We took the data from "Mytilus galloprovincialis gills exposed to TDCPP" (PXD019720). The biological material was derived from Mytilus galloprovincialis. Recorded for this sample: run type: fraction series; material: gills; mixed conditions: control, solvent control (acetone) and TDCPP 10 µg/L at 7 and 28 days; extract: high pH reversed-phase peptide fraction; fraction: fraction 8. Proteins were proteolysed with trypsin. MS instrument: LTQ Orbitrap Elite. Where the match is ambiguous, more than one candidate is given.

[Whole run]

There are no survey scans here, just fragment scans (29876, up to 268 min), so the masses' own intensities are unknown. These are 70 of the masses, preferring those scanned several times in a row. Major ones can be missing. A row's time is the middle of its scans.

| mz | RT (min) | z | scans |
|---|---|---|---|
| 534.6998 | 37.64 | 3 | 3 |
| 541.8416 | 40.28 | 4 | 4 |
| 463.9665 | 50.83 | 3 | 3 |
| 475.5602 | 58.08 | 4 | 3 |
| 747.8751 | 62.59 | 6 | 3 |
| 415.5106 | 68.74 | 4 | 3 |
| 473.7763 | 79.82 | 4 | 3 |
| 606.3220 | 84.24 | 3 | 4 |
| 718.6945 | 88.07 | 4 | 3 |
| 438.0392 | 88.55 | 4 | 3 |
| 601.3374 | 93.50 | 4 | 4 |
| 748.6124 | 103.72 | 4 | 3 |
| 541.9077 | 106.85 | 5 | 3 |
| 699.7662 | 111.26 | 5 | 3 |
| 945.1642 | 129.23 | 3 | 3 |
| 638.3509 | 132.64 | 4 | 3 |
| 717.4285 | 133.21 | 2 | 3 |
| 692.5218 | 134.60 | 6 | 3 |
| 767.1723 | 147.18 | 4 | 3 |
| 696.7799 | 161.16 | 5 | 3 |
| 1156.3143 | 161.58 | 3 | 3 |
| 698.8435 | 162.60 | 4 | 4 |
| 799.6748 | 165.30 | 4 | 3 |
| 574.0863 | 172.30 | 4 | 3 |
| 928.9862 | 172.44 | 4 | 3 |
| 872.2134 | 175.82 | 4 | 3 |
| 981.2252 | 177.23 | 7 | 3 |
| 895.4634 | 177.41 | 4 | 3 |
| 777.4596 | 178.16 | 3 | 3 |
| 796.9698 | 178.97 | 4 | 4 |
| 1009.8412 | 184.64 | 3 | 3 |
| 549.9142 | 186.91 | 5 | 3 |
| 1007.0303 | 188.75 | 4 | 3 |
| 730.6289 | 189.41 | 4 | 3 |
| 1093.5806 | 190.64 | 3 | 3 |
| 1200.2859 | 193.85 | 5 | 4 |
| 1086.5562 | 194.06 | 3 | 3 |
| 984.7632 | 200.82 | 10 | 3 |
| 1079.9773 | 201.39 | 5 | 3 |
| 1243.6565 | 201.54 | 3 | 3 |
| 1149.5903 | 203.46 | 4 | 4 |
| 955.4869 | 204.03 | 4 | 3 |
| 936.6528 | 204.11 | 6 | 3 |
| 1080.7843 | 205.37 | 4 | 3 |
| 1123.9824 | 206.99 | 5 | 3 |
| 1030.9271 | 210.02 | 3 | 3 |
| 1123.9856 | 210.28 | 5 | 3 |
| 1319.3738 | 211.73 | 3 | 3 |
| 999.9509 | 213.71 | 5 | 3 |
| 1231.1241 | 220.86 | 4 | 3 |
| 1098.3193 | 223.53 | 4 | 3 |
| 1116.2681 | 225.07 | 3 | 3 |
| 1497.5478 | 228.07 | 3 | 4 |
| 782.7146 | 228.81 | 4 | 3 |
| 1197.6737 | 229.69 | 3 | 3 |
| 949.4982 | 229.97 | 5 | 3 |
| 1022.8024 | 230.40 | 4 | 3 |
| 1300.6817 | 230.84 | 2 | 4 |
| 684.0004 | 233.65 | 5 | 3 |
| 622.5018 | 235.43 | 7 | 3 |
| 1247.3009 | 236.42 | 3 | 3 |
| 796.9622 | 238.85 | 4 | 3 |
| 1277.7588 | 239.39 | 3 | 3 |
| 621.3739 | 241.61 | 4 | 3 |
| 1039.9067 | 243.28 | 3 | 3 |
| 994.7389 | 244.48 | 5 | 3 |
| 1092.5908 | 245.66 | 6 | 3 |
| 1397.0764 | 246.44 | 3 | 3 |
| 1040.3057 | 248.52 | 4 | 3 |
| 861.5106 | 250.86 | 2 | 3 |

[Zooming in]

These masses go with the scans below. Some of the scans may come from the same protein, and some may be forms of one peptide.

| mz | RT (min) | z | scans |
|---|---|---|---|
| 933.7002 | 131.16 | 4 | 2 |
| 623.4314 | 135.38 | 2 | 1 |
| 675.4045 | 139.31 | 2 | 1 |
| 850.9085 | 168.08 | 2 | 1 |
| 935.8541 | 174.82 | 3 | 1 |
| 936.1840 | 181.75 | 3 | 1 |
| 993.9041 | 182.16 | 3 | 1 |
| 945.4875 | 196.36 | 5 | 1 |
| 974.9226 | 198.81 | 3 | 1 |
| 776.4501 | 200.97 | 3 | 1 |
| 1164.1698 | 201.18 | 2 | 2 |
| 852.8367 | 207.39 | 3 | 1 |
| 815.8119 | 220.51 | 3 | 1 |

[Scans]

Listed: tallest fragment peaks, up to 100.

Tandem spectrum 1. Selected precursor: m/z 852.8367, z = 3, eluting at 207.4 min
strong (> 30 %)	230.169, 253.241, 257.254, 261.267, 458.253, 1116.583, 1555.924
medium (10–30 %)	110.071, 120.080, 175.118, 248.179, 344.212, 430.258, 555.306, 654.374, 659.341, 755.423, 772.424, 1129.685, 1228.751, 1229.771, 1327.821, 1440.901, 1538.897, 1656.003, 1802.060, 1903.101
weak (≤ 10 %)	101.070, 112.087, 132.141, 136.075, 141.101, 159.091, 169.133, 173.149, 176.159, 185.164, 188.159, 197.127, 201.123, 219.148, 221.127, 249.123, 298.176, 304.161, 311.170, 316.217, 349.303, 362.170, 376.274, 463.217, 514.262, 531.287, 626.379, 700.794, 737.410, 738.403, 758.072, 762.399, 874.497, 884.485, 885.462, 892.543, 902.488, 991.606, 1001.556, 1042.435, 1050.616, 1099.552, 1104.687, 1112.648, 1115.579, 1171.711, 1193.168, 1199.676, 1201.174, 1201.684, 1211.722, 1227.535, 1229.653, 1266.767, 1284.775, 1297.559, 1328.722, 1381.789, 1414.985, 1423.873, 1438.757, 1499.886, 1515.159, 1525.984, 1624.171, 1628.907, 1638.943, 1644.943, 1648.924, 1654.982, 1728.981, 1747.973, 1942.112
Peaks accounted for: y(1) = 175.118; y(2) = 304.161; y(4) = 531.287; y(5) = 659.341; y(6) = 772.424; y(7) = 1129.685; y(8) = 1228.751; y(9) = 1327.821; y(10) = 1440.901; y(11) = 1555.924; y(12) = 1654.982; y(13) = 1802.060; y(14) = 1903.101; b(1) = 344.212; b(2) = 458.253; b(3) = 555.306; b(4) = 654.374; b(5) = 755.423; b(6) = 902.488; b(7) = 1001.556; b(8) = 1116.583; b(9) = 1229.653; b(10) = 1328.722; y(4)-NH3 = 514.262; y(7)-NH3 = 1112.648; y(8)-NH3 = 1211.722; y(10)-NH3 = 1423.873; y(11)-NH3 = 1538.897; b(5)-H2O = 737.410; b(5)-NH3 = 738.403; b(6)-H2O = 884.485; b(6)-NH3 = 885.462; b(8)-NH3 = 1099.552; a(1) = 316.217; a(2) = 430.258; a(4) = 626.379; a(6) = 874.497; PV-CO internal = 169.133; PV internal = 197.127; VT internal = 201.123; TF-CO internal = 221.127; TF internal = 249.123; PVT internal = 298.176; NPV internal = 311.170; FVD internal = 362.170; TFVD internal = 463.217; imm Q = 101.070; imm R-NH3 = 112.087; imm F = 120.080; tag ion = 230.169
Shortlist:
#1 [+229.1629]-NNPVTFVDIVVK[+229.1629]LQNIER (very strong)

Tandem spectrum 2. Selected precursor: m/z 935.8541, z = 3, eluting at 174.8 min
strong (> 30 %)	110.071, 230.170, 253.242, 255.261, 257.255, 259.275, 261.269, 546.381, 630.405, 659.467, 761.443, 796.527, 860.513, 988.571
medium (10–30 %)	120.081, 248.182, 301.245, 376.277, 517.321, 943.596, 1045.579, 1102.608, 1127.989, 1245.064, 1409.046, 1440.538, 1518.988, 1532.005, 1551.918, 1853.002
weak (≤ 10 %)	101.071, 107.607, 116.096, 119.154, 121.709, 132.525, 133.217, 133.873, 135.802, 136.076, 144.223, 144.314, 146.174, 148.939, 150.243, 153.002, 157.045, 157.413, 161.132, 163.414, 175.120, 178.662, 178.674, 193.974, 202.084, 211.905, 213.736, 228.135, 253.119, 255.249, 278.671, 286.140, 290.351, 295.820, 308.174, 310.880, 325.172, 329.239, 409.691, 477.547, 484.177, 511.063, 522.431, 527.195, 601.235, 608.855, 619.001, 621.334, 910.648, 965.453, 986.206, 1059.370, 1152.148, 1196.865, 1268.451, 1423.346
Peaks accounted for: y(1) = 376.277; y(3) = 546.381; y(4) = 659.467; y(5) = 796.527; y(6) = 943.596; b(1) = 329.239; b(3) = 517.321; b(4) = 630.405; b(5) = 761.443; b(6) = 860.513; b(7) = 988.571; b(9) = 1102.608; a(1) = 301.245; SN internal = 202.084; VQ internal = 228.135; HIG internal = 308.174; imm Q = 101.071; imm H = 110.071; imm F = 120.081; tag ion = 230.170
Shortlist:
#1 [+229.1629]-VTSIMVQGGSNGFVQQFHIGIK[+229.1629] (very strong)

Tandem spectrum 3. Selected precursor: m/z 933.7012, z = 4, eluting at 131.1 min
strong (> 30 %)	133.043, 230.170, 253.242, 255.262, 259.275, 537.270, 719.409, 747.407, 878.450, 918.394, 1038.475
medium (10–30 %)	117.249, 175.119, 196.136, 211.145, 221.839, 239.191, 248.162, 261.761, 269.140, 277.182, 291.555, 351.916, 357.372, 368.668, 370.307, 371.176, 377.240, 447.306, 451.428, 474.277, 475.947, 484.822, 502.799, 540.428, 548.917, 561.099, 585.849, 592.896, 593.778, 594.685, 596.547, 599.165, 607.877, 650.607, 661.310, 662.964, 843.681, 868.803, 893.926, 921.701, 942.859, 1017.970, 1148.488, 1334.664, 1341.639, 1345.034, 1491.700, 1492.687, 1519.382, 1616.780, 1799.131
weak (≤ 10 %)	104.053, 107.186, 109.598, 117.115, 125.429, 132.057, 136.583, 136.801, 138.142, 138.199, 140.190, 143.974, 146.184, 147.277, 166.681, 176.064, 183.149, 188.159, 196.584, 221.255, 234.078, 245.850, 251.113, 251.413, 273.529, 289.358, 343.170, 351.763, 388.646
Peaks accounted for: y(1) = 175.119; y(5) = 661.310; y(7) = 918.394; b(1) = 377.240; b(2) = 537.270; b(4) = 747.407; b(5) = 878.450; b(6) = 1038.475; a(4) = 719.409; C[+57.0215]PI internal = 371.176; imm M = 104.053; imm C(cam) = 133.043; tag ion = 230.170
Shortlist:
#1 [+229.1629]-FC[+57.0215]PIMC[+57.0215]PYGYEYK[+229.1629]AC[+57.0215]GK[+229.1629]PC[+57.0215]PQTC[+57.0215]R selected as M+1 (strong)

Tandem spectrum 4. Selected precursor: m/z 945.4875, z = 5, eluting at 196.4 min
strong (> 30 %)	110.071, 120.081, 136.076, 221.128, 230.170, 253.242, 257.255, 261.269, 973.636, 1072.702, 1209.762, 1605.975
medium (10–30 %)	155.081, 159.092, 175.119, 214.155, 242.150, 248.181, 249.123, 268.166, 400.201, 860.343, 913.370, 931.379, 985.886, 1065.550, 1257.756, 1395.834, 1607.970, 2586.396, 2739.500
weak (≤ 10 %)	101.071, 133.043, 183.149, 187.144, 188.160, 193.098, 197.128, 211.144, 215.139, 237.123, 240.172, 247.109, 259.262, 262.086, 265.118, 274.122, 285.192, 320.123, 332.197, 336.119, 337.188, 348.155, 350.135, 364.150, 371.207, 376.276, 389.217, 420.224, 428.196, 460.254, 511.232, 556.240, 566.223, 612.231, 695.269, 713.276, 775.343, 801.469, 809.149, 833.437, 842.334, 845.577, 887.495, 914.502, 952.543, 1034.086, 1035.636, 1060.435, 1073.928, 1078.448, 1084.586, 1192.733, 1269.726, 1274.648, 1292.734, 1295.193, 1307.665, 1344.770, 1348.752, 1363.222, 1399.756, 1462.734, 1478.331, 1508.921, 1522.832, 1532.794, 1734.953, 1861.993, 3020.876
Peaks accounted for: y(1) = 175.119; y(5) = 845.577; y(6) = 973.636; y(7) = 1072.702; y(8) = 1209.762; y(9) = 1395.834; y(10) = 1508.921; y(11) = 1605.975; y(19)(2+) = 1269.726; b(2) = 249.123; b(3) = 364.150; b(6) = 713.276; b(7) = 860.343; b(8) = 931.379; b(9) = 1078.448; y(8)-NH3 = 1192.733; b(5)-H2O = 566.223; b(6)-H2O = 695.269; b(7)-H2O = 842.334; b(8)-H2O = 913.370; b(9)-H2O = 1060.435; a(2) = 221.128; PGL internal = 268.166; FDG internal = 320.123; DGY internal = 336.119; EFA internal = 348.155; GYE internal = 350.135; PGLC[+57.0215] internal = 428.196; imm Q = 101.071; imm H = 110.071; imm F = 120.081; imm C(cam) = 133.043; imm Y = 136.076; imm W = 159.092; tag ion = 230.170
Shortlist:
#1 TFDGYEFAFPGLC[+57.0215]TYTLAMDK[+229.1629]GTGGSTPLWHVQSK[+229.1629]IIR (strong)

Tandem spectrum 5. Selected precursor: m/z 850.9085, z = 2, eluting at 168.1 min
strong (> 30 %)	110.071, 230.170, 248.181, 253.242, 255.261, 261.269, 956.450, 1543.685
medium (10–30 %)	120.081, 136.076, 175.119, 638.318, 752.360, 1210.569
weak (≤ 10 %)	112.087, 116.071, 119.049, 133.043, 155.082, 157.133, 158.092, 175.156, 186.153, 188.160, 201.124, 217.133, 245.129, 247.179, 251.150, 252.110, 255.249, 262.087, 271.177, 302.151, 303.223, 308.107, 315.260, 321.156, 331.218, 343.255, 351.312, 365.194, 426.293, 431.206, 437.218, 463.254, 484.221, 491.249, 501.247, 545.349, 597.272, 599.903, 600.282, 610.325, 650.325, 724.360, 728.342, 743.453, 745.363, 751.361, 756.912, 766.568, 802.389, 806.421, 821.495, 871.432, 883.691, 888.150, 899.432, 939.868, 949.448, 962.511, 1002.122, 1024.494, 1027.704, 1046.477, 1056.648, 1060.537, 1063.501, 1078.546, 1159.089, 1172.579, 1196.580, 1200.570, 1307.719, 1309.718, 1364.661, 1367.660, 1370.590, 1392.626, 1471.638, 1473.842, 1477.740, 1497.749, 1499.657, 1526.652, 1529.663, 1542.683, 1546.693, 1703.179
Peaks accounted for: y(1) = 175.119; y(3) = 501.247; y(5) = 745.363; y(6) = 802.389; y(7) = 949.448; y(8) = 1063.501; y(9) = 1210.569; y(10) = 1370.590; b(1) = 331.218; b(2) = 491.249; b(3) = 638.318; b(4) = 752.360; b(5) = 899.432; b(6) = 956.450; b(8) = 1200.570; y(1)-NH3 = 158.092; y(2)-NH3 = 321.156; y(3)-NH3 = 484.221; y(5)-NH3 = 728.342; y(8)-NH3 = 1046.477; y(9)-NH3(2+) = 597.272; a(1) = 303.223; a(2) = 463.254; a(3) = 610.325; a(5) = 871.432; a(8) = 1172.579; FGP internal = 302.151; imm R-NH3 = 112.087; imm F = 120.081; imm C(cam) = 133.043; imm Y = 136.076; tag ion = 230.170
Shortlist:
#1 [+229.1629]-TC[+57.0215]FNFGPFYYR (very strong)

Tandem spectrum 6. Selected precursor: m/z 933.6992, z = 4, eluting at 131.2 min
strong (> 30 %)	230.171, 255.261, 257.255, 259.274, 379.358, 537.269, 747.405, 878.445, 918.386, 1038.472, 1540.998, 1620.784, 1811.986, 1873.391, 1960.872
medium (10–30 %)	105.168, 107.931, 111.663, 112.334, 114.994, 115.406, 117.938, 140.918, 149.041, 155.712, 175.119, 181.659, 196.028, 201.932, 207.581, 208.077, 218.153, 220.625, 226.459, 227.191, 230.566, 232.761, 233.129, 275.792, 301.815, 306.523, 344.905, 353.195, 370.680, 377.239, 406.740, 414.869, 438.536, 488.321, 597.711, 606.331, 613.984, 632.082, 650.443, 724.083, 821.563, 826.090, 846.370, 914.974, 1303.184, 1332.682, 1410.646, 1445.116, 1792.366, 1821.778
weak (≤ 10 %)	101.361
Peaks accounted for: y(1) = 175.119; y(7) = 918.386; y(9) = 1332.682; b(1) = 377.239; b(2) = 537.269; b(4) = 747.405; b(5) = 878.445; b(6) = 1038.472; a(3) = 606.331; tag ion = 230.171
Shortlist:
#1 [+229.1629]-FC[+57.0215]PIMC[+57.0215]PYGYEYK[+229.1629]AC[+57.0215]GK[+229.1629]PC[+57.0215]PQTC[+57.0215]R selected as M+1 (strong)

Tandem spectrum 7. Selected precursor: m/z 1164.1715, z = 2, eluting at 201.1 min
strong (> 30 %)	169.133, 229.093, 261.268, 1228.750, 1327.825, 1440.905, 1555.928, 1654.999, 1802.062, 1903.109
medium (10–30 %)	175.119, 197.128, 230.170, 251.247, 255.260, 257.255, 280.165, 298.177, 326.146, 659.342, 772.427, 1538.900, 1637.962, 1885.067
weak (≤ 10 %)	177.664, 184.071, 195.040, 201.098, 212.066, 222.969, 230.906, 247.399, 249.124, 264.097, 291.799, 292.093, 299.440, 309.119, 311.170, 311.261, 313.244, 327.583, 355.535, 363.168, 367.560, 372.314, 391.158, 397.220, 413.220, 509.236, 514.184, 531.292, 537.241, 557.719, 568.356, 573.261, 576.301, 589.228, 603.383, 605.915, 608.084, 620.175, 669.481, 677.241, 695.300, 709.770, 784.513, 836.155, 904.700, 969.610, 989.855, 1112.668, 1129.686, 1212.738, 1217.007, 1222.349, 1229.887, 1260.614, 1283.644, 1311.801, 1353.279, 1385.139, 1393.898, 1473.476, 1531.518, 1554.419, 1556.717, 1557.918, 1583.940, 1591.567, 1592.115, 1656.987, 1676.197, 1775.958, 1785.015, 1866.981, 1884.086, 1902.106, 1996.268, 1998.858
Compared with scan 1, the neutral mass is about 229.16 Da lighter. Shared peaks include that scan's y(6), y(7), y(8), y(9), y(10), y(12), y(13) and y(14). Moved by the same mass: scan 1's b(2) to 229.093, b(3) to 326.146.
Peaks accounted for: y(1) = 175.119; y(4) = 531.292; y(5) = 659.342; y(6) = 772.427; y(7) = 1129.686; y(8) = 1228.750; y(9) = 1327.825; y(10) = 1440.905; y(12) = 1654.999; y(13) = 1802.062; y(14) = 1903.109; b(2) = 229.093; b(3) = 326.146; b(12) = 1555.928; y(7)-NH3 = 1112.668; y(12)-NH3 = 1637.962; y(13)-NH3 = 1785.015; b(2)-NH3 = 212.066; b(3)-NH3 = 309.119; b(5)-NH3 = 509.236; b(12)-NH3 = 1538.900; a(2) = 201.098; PV-CO internal = 169.133; PV internal = 197.128; TF internal = 249.124; PVT-H2O internal = 280.165; PVT internal = 298.177; NPV internal = 311.170; IVVK[+229.1629] internal = 669.481; tag ion = 230.170
Shortlist:
#1 NNPVTFVDIVVK[+229.1629]LQNIER (very strong)

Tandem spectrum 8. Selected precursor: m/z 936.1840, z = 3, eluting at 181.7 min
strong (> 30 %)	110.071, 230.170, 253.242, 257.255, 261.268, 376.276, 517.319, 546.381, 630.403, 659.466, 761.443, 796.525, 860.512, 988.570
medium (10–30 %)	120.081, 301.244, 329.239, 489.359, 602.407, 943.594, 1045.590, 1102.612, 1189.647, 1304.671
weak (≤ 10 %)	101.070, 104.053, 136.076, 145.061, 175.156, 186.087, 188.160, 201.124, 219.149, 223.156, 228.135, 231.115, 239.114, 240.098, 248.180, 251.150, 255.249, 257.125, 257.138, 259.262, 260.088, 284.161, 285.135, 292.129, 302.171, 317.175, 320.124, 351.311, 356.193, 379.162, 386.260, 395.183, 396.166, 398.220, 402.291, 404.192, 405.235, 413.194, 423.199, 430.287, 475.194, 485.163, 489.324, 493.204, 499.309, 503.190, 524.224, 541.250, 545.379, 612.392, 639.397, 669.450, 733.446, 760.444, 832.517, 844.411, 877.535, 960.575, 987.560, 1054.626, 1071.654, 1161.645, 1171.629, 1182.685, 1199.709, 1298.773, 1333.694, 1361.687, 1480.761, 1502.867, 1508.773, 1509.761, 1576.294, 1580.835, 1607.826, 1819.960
Against scan 2, the neutral mass is about 0.99 Da heavier. Recurring here: scan 2's b(6), b(7), b(9), y(1), y(3), y(4), y(5) and y(6).
Peaks accounted for: y(1) = 376.276; y(2) = 489.359; y(3) = 546.381; y(4) = 659.466; y(5) = 796.525; y(6) = 943.594; y(7) = 1071.654; y(8) = 1199.709; y(9) = 1298.773; y(11) = 1502.867; b(1) = 329.239; b(2) = 430.287; b(3) = 517.319; b(4) = 630.403; b(5) = 761.443; b(6) = 860.512; b(7) = 988.570; b(8) = 1045.590; b(9) = 1102.612; b(10) = 1189.647; b(11) = 1304.671; b(12) = 1361.687; b(13) = 1508.773; b(14) = 1607.826; y(7)-NH3 = 1054.626; y(8)-NH3 = 1182.685; b(3)-H2O = 499.309; b(4)-H2O = 612.392; b(10)-H2O = 1171.629; a(1) = 301.244; a(2) = 402.291; a(3) = 489.324; a(4) = 602.407; a(5) = 733.446; a(6) = 832.517; a(7) = 960.575; a(10) = 1161.645; a(12) = 1333.694; a(13) = 1480.761; GS internal = 145.061; QG internal = 186.087; SI internal = 201.124; HI-CO internal = 223.156; VQ internal = 228.135; MV internal = 231.115; HI internal = 251.150; QQ internal = 257.125; FH-CO internal = 257.138; GSN[+0.9840] internal = 260.088; TSI-H2O internal = 284.161; FH internal = 285.135; TSI internal = 302.171; N[+0.9840]GF internal = 320.124; VQQ internal = 356.193; FHI internal = 398.220; QQF internal = 404.192; QFH internal = 413.194; QQFH internal = 541.250; imm Q = 101.070; imm M = 104.053; imm H = 110.071; imm F = 120.081; tag ion = 230.170
Shortlist:
#1 [+229.1629]-VTSIMVQGGSN[+0.9840]GFVQQFHIGIK[+229.1629] (very strong)

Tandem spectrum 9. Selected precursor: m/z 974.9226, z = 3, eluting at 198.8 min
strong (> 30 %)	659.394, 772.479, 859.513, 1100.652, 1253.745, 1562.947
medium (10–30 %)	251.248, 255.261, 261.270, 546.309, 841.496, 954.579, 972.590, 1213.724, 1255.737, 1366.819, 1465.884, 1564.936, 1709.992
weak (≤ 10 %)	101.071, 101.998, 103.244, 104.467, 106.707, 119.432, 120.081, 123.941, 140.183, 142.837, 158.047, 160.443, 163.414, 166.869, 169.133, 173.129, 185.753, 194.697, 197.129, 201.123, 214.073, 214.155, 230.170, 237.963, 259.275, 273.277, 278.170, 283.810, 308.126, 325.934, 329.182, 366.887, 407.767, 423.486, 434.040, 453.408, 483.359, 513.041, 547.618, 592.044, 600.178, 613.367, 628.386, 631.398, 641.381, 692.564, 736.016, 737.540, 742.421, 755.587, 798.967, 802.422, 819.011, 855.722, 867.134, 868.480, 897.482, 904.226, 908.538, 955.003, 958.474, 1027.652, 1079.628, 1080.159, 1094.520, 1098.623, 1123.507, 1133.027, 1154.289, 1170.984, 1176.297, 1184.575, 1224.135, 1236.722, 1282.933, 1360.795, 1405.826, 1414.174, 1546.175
Peaks accounted for: y(5) = 613.367; y(7) = 1027.652; y(9) = 1253.745; y(10) = 1366.819; y(11) = 1465.884; y(12) = 1562.947; y(13) = 1709.992; b(3) = 546.309; b(4) = 659.394; b(5) = 772.479; b(6) = 859.513; b(7) = 972.590; b(8) = 1100.652; b(9) = 1213.724; b(10) = 1360.795; y(9)-NH3 = 1236.722; b(4)-H2O = 641.381; b(6)-H2O = 841.496; b(7)-H2O = 954.579; a(4) = 631.398; PV-CO internal = 169.133; IS-CO internal = 173.129; PV internal = 197.129; IS internal = 201.123; TNI internal = 329.182; imm Q = 101.071; imm F = 120.081; tag ion = 230.170
Shortlist:
#1 [+229.1629]-TTNIISIQLFPVIPEGK[+229.1629]PVELR (very strong)

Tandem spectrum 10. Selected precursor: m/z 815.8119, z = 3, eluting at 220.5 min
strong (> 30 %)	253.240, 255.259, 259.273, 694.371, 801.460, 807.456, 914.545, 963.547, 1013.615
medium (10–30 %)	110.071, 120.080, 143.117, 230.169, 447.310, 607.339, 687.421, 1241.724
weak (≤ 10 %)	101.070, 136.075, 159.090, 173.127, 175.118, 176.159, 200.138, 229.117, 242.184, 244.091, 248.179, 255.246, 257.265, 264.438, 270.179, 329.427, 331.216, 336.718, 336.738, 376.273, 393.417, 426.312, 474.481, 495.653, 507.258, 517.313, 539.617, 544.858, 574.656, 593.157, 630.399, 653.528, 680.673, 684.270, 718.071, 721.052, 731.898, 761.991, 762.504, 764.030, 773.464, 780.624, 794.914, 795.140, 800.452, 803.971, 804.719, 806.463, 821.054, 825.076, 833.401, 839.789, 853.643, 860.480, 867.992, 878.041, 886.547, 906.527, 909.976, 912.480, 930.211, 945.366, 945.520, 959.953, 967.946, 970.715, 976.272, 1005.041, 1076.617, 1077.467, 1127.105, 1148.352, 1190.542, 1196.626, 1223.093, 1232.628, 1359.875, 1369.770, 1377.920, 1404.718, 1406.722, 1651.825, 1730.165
Peaks accounted for: y(1) = 376.273; y(2) = 447.310; y(3) = 607.339; y(4) = 694.371; y(5) = 807.456; y(6) = 906.527; y(7) = 963.547; y(8) = 1076.617; b(1) = 331.216; b(3) = 517.313; b(4) = 630.399; b(5) = 687.421; b(6) = 801.460; b(7) = 914.545; b(8) = 1013.615; b(10) = 1241.724; b(11) = 1369.770; a(6) = 773.464; a(7) = 886.547; LD internal = 229.117; DQ internal = 244.091; IGV internal = 270.179; imm Q = 101.070; tag ion = 230.169
Shortlist:
#1 [+229.1629]-TVSLGNIVLDQIGVLSC[+57.0215]AK[+229.1629] (very strong)

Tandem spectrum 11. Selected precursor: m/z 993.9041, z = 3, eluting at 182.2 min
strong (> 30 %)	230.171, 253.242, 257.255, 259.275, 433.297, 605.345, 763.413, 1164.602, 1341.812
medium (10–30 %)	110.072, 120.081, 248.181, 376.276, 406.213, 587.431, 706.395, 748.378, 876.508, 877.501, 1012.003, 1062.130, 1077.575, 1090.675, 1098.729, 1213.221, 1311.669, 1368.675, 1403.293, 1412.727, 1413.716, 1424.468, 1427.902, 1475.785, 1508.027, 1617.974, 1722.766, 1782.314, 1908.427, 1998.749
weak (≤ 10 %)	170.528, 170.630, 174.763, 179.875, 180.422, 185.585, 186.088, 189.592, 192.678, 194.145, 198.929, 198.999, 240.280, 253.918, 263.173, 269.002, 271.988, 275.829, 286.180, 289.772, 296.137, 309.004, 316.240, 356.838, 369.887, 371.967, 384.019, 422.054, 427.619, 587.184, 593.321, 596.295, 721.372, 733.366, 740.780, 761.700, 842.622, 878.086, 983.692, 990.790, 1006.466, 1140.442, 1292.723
Peaks accounted for: y(1) = 376.276; y(2) = 433.297; y(4) = 605.345; y(5) = 706.395; y(6) = 763.413; y(7) = 876.508; y(9) = 1077.575; y(10) = 1164.602; y(11) = 1311.669; y(12) = 1412.727; b(1) = 587.431; b(5) = 983.692; b(6) = 1098.729; b(8) = 1341.812; imm F = 120.081; tag ion = 230.171
Shortlist:
#1 [+229.1629]-K[+229.1629]IGIIDENLITFSSNLGTGDGK[+229.1629] (very strong)

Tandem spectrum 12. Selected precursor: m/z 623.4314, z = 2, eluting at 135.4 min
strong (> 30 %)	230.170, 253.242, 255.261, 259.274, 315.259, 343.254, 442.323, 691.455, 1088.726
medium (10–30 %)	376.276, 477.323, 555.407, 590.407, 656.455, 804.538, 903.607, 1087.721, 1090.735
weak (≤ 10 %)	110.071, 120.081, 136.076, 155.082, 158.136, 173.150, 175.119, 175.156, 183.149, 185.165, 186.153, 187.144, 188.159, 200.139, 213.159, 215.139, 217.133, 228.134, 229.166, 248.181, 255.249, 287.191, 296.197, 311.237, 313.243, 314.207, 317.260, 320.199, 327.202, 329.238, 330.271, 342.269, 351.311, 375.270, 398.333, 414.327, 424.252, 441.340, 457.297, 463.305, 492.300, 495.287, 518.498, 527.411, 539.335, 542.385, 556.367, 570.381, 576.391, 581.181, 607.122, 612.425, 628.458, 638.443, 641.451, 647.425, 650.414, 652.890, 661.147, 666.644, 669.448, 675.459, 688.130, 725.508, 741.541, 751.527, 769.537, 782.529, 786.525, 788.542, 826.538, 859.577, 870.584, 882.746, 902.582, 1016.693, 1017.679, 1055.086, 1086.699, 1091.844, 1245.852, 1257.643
Peaks accounted for: y(1) = 376.276; y(2) = 477.323; y(3) = 590.407; y(4) = 691.455; y(5) = 804.538; y(6) = 903.607; b(1) = 343.254; b(2) = 442.323; b(3) = 555.407; b(4) = 656.455; b(5) = 769.537; b(6) = 870.584; y(5)-H2O = 786.525; b(4)-H2O = 638.443; b(5)-H2O = 751.527; a(1) = 315.259; a(2) = 414.327; a(3) = 527.411; a(4) = 628.458; a(5) = 741.541; p = 1245.852; VIT-H2O internal = 296.197; VIT internal = 314.207; tag ion = 230.170
Shortlist:
#1 [+229.1629]-IVITITK[+229.1629] (very strong)

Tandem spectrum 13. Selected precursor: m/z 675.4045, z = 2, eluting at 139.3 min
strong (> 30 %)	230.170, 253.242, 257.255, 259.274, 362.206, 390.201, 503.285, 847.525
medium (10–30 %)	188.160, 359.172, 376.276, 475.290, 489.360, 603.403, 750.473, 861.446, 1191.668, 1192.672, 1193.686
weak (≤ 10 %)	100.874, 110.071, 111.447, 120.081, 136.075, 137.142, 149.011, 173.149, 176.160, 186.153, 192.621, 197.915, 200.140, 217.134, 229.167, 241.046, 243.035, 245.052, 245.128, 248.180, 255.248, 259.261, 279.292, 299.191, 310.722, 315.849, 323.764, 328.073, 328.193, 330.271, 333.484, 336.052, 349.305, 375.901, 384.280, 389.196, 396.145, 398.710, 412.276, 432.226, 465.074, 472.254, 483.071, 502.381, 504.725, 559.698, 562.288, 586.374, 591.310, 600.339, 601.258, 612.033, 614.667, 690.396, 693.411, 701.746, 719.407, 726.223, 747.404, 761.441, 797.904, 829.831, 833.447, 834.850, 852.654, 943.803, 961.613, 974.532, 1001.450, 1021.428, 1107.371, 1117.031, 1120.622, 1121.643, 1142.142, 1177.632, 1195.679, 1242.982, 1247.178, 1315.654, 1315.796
Peaks accounted for: y(1) = 376.276; y(2) = 489.360; y(3) = 603.403; y(4) = 750.473; y(5) = 847.525; b(1) = 390.201; b(2) = 503.285; b(3) = 600.339; b(4) = 747.404; b(5) = 861.446; b(6) = 974.532; y(3)-NH3 = 586.374; a(1) = 362.206; a(2) = 475.290; a(4) = 719.407; PFN internal = 359.172; IPFN internal = 472.254; imm F = 120.081; tag ion = 230.170
Shortlist:
#1 [+229.1629]-C[+57.0215]IPFNLK[+229.1629] (very strong)

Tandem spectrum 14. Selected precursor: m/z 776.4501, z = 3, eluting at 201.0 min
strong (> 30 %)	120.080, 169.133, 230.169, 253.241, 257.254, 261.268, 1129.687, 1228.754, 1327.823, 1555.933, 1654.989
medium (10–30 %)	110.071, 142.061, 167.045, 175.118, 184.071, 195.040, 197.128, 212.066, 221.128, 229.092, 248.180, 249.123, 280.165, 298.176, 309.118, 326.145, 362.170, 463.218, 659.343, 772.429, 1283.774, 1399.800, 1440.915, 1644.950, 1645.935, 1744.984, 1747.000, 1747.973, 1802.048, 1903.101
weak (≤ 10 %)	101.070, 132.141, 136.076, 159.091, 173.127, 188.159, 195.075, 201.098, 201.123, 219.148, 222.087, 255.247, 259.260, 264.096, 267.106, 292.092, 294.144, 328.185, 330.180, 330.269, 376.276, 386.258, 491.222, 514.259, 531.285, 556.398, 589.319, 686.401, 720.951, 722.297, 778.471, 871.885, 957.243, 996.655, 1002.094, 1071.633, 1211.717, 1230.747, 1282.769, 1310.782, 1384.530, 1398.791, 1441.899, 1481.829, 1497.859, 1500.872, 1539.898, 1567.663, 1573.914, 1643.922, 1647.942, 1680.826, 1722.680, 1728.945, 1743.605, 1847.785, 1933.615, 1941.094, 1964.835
Same neutral mass as scan 7, in a different charge state and at about the same time. Shared peaks include that scan's y(6), y(7), y(8), y(9), y(10), y(12), y(13) and y(14).
Peaks accounted for: y(1) = 175.118; y(4) = 531.285; y(5) = 659.343; y(5)(2+) = 330.180; y(6) = 772.429; y(7) = 1129.687; y(8) = 1228.754; y(9) = 1327.823; y(10) = 1440.915; y(10)(2+) = 720.951; y(12) = 1654.989; y(13) = 1802.048; y(14) = 1903.101; b(2) = 229.092; b(3) = 326.145; b(12) = 1555.933; b(12)(2+) = 778.471; y(4)-NH3 = 514.259; y(8)-NH3 = 1211.717; y(9)-NH3 = 1310.782; b(2)-NH3 = 212.066; b(3)-NH3 = 309.118; a(2) = 201.098; PVT-H2O internal = 280.165; PVT internal = 298.176; VDI internal = 328.185; FVD internal = 362.170; TFVD internal = 463.218; VVK[+229.1629] internal = 556.398; imm Q = 101.070; imm F = 120.080; tag ion = 230.169
Shortlist:
#1 NNPVTFVDIVVK[+229.1629]LQNIER (very strong)

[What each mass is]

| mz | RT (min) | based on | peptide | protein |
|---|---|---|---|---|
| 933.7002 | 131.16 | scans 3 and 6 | [+229.1629]-FC[+57.0215]PIMC[+57.0215]PYGYEYK[+229.1629]AC[+57.0215]GK[+229.1629]PC[+57.0215]PQTC[+57.0215]R selected as M+1 | SCO-spondin (A0A8B6DPQ0) |
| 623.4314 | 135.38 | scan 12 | [+229.1629]-IVITITK[+229.1629] | SCO-spondin (A0A8B6DPQ0) |
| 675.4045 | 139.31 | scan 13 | [+229.1629]-C[+57.0215]IPFNLK[+229.1629] | SCO-spondin (A0A8B6DPQ0) |
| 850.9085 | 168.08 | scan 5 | [+229.1629]-TC[+57.0215]FNFGPFYYR | SCO-spondin (A0A8B6DPQ0) |
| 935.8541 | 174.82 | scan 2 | [+229.1629]-VTSIMVQGGSNGFVQQFHIGIK[+229.1629] | SCO-spondin (A0A8B6DPQ0) |
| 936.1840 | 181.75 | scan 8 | [+229.1629]-VTSIMVQGGSN[+0.9840]GFVQQFHIGIK[+229.1629] | SCO-spondin (A0A8B6DPQ0) |
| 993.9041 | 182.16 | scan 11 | [+229.1629]-K[+229.1629]IGIIDENLITFSSNLGTGDGK[+229.1629] | SCO-spondin (A0A8B6DPQ0) |
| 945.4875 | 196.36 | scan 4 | TFDGYEFAFPGLC[+57.0215]TYTLAMDK[+229.1629]GTGGSTPLWHVQSK[+229.1629]IIR | SCO-spondin (A0A8B6DPQ0) |
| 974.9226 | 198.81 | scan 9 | [+229.1629]-TTNIISIQLFPVIPEGK[+229.1629]PVELR | SCO-spondin (A0A8B6DPQ0) |
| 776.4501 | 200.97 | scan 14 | NNPVTFVDIVVK[+229.1629]LQNIER | SCO-spondin (A0A8B6DPQ0) |
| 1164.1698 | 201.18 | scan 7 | NNPVTFVDIVVK[+229.1629]LQNIER | SCO-spondin (A0A8B6DPQ0) |
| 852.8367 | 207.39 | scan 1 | [+229.1629]-NNPVTFVDIVVK[+229.1629]LQNIER | SCO-spondin (A0A8B6DPQ0) |
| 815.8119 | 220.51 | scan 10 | [+229.1629]-TVSLGNIVLDQIGVLSC[+57.0215]AK[+229.1629] | SCO-spondin (A0A8B6DPQ0) |

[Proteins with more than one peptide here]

- Scans 1, 2, 3, 4, 5, 6, 7, 8, 9, 10, 11, 12, 13 and 14: 10 peptides of SCO-spondin (MGAL_10B040589, A0A8B6DPQ0). These scans cover residues 229-277, 1358-1381, 1594-1600, 1738-1744, 1897-1915, 2622-2643, 2670-2691, 2730-2751 and 3695-3712 of its 4032 residues.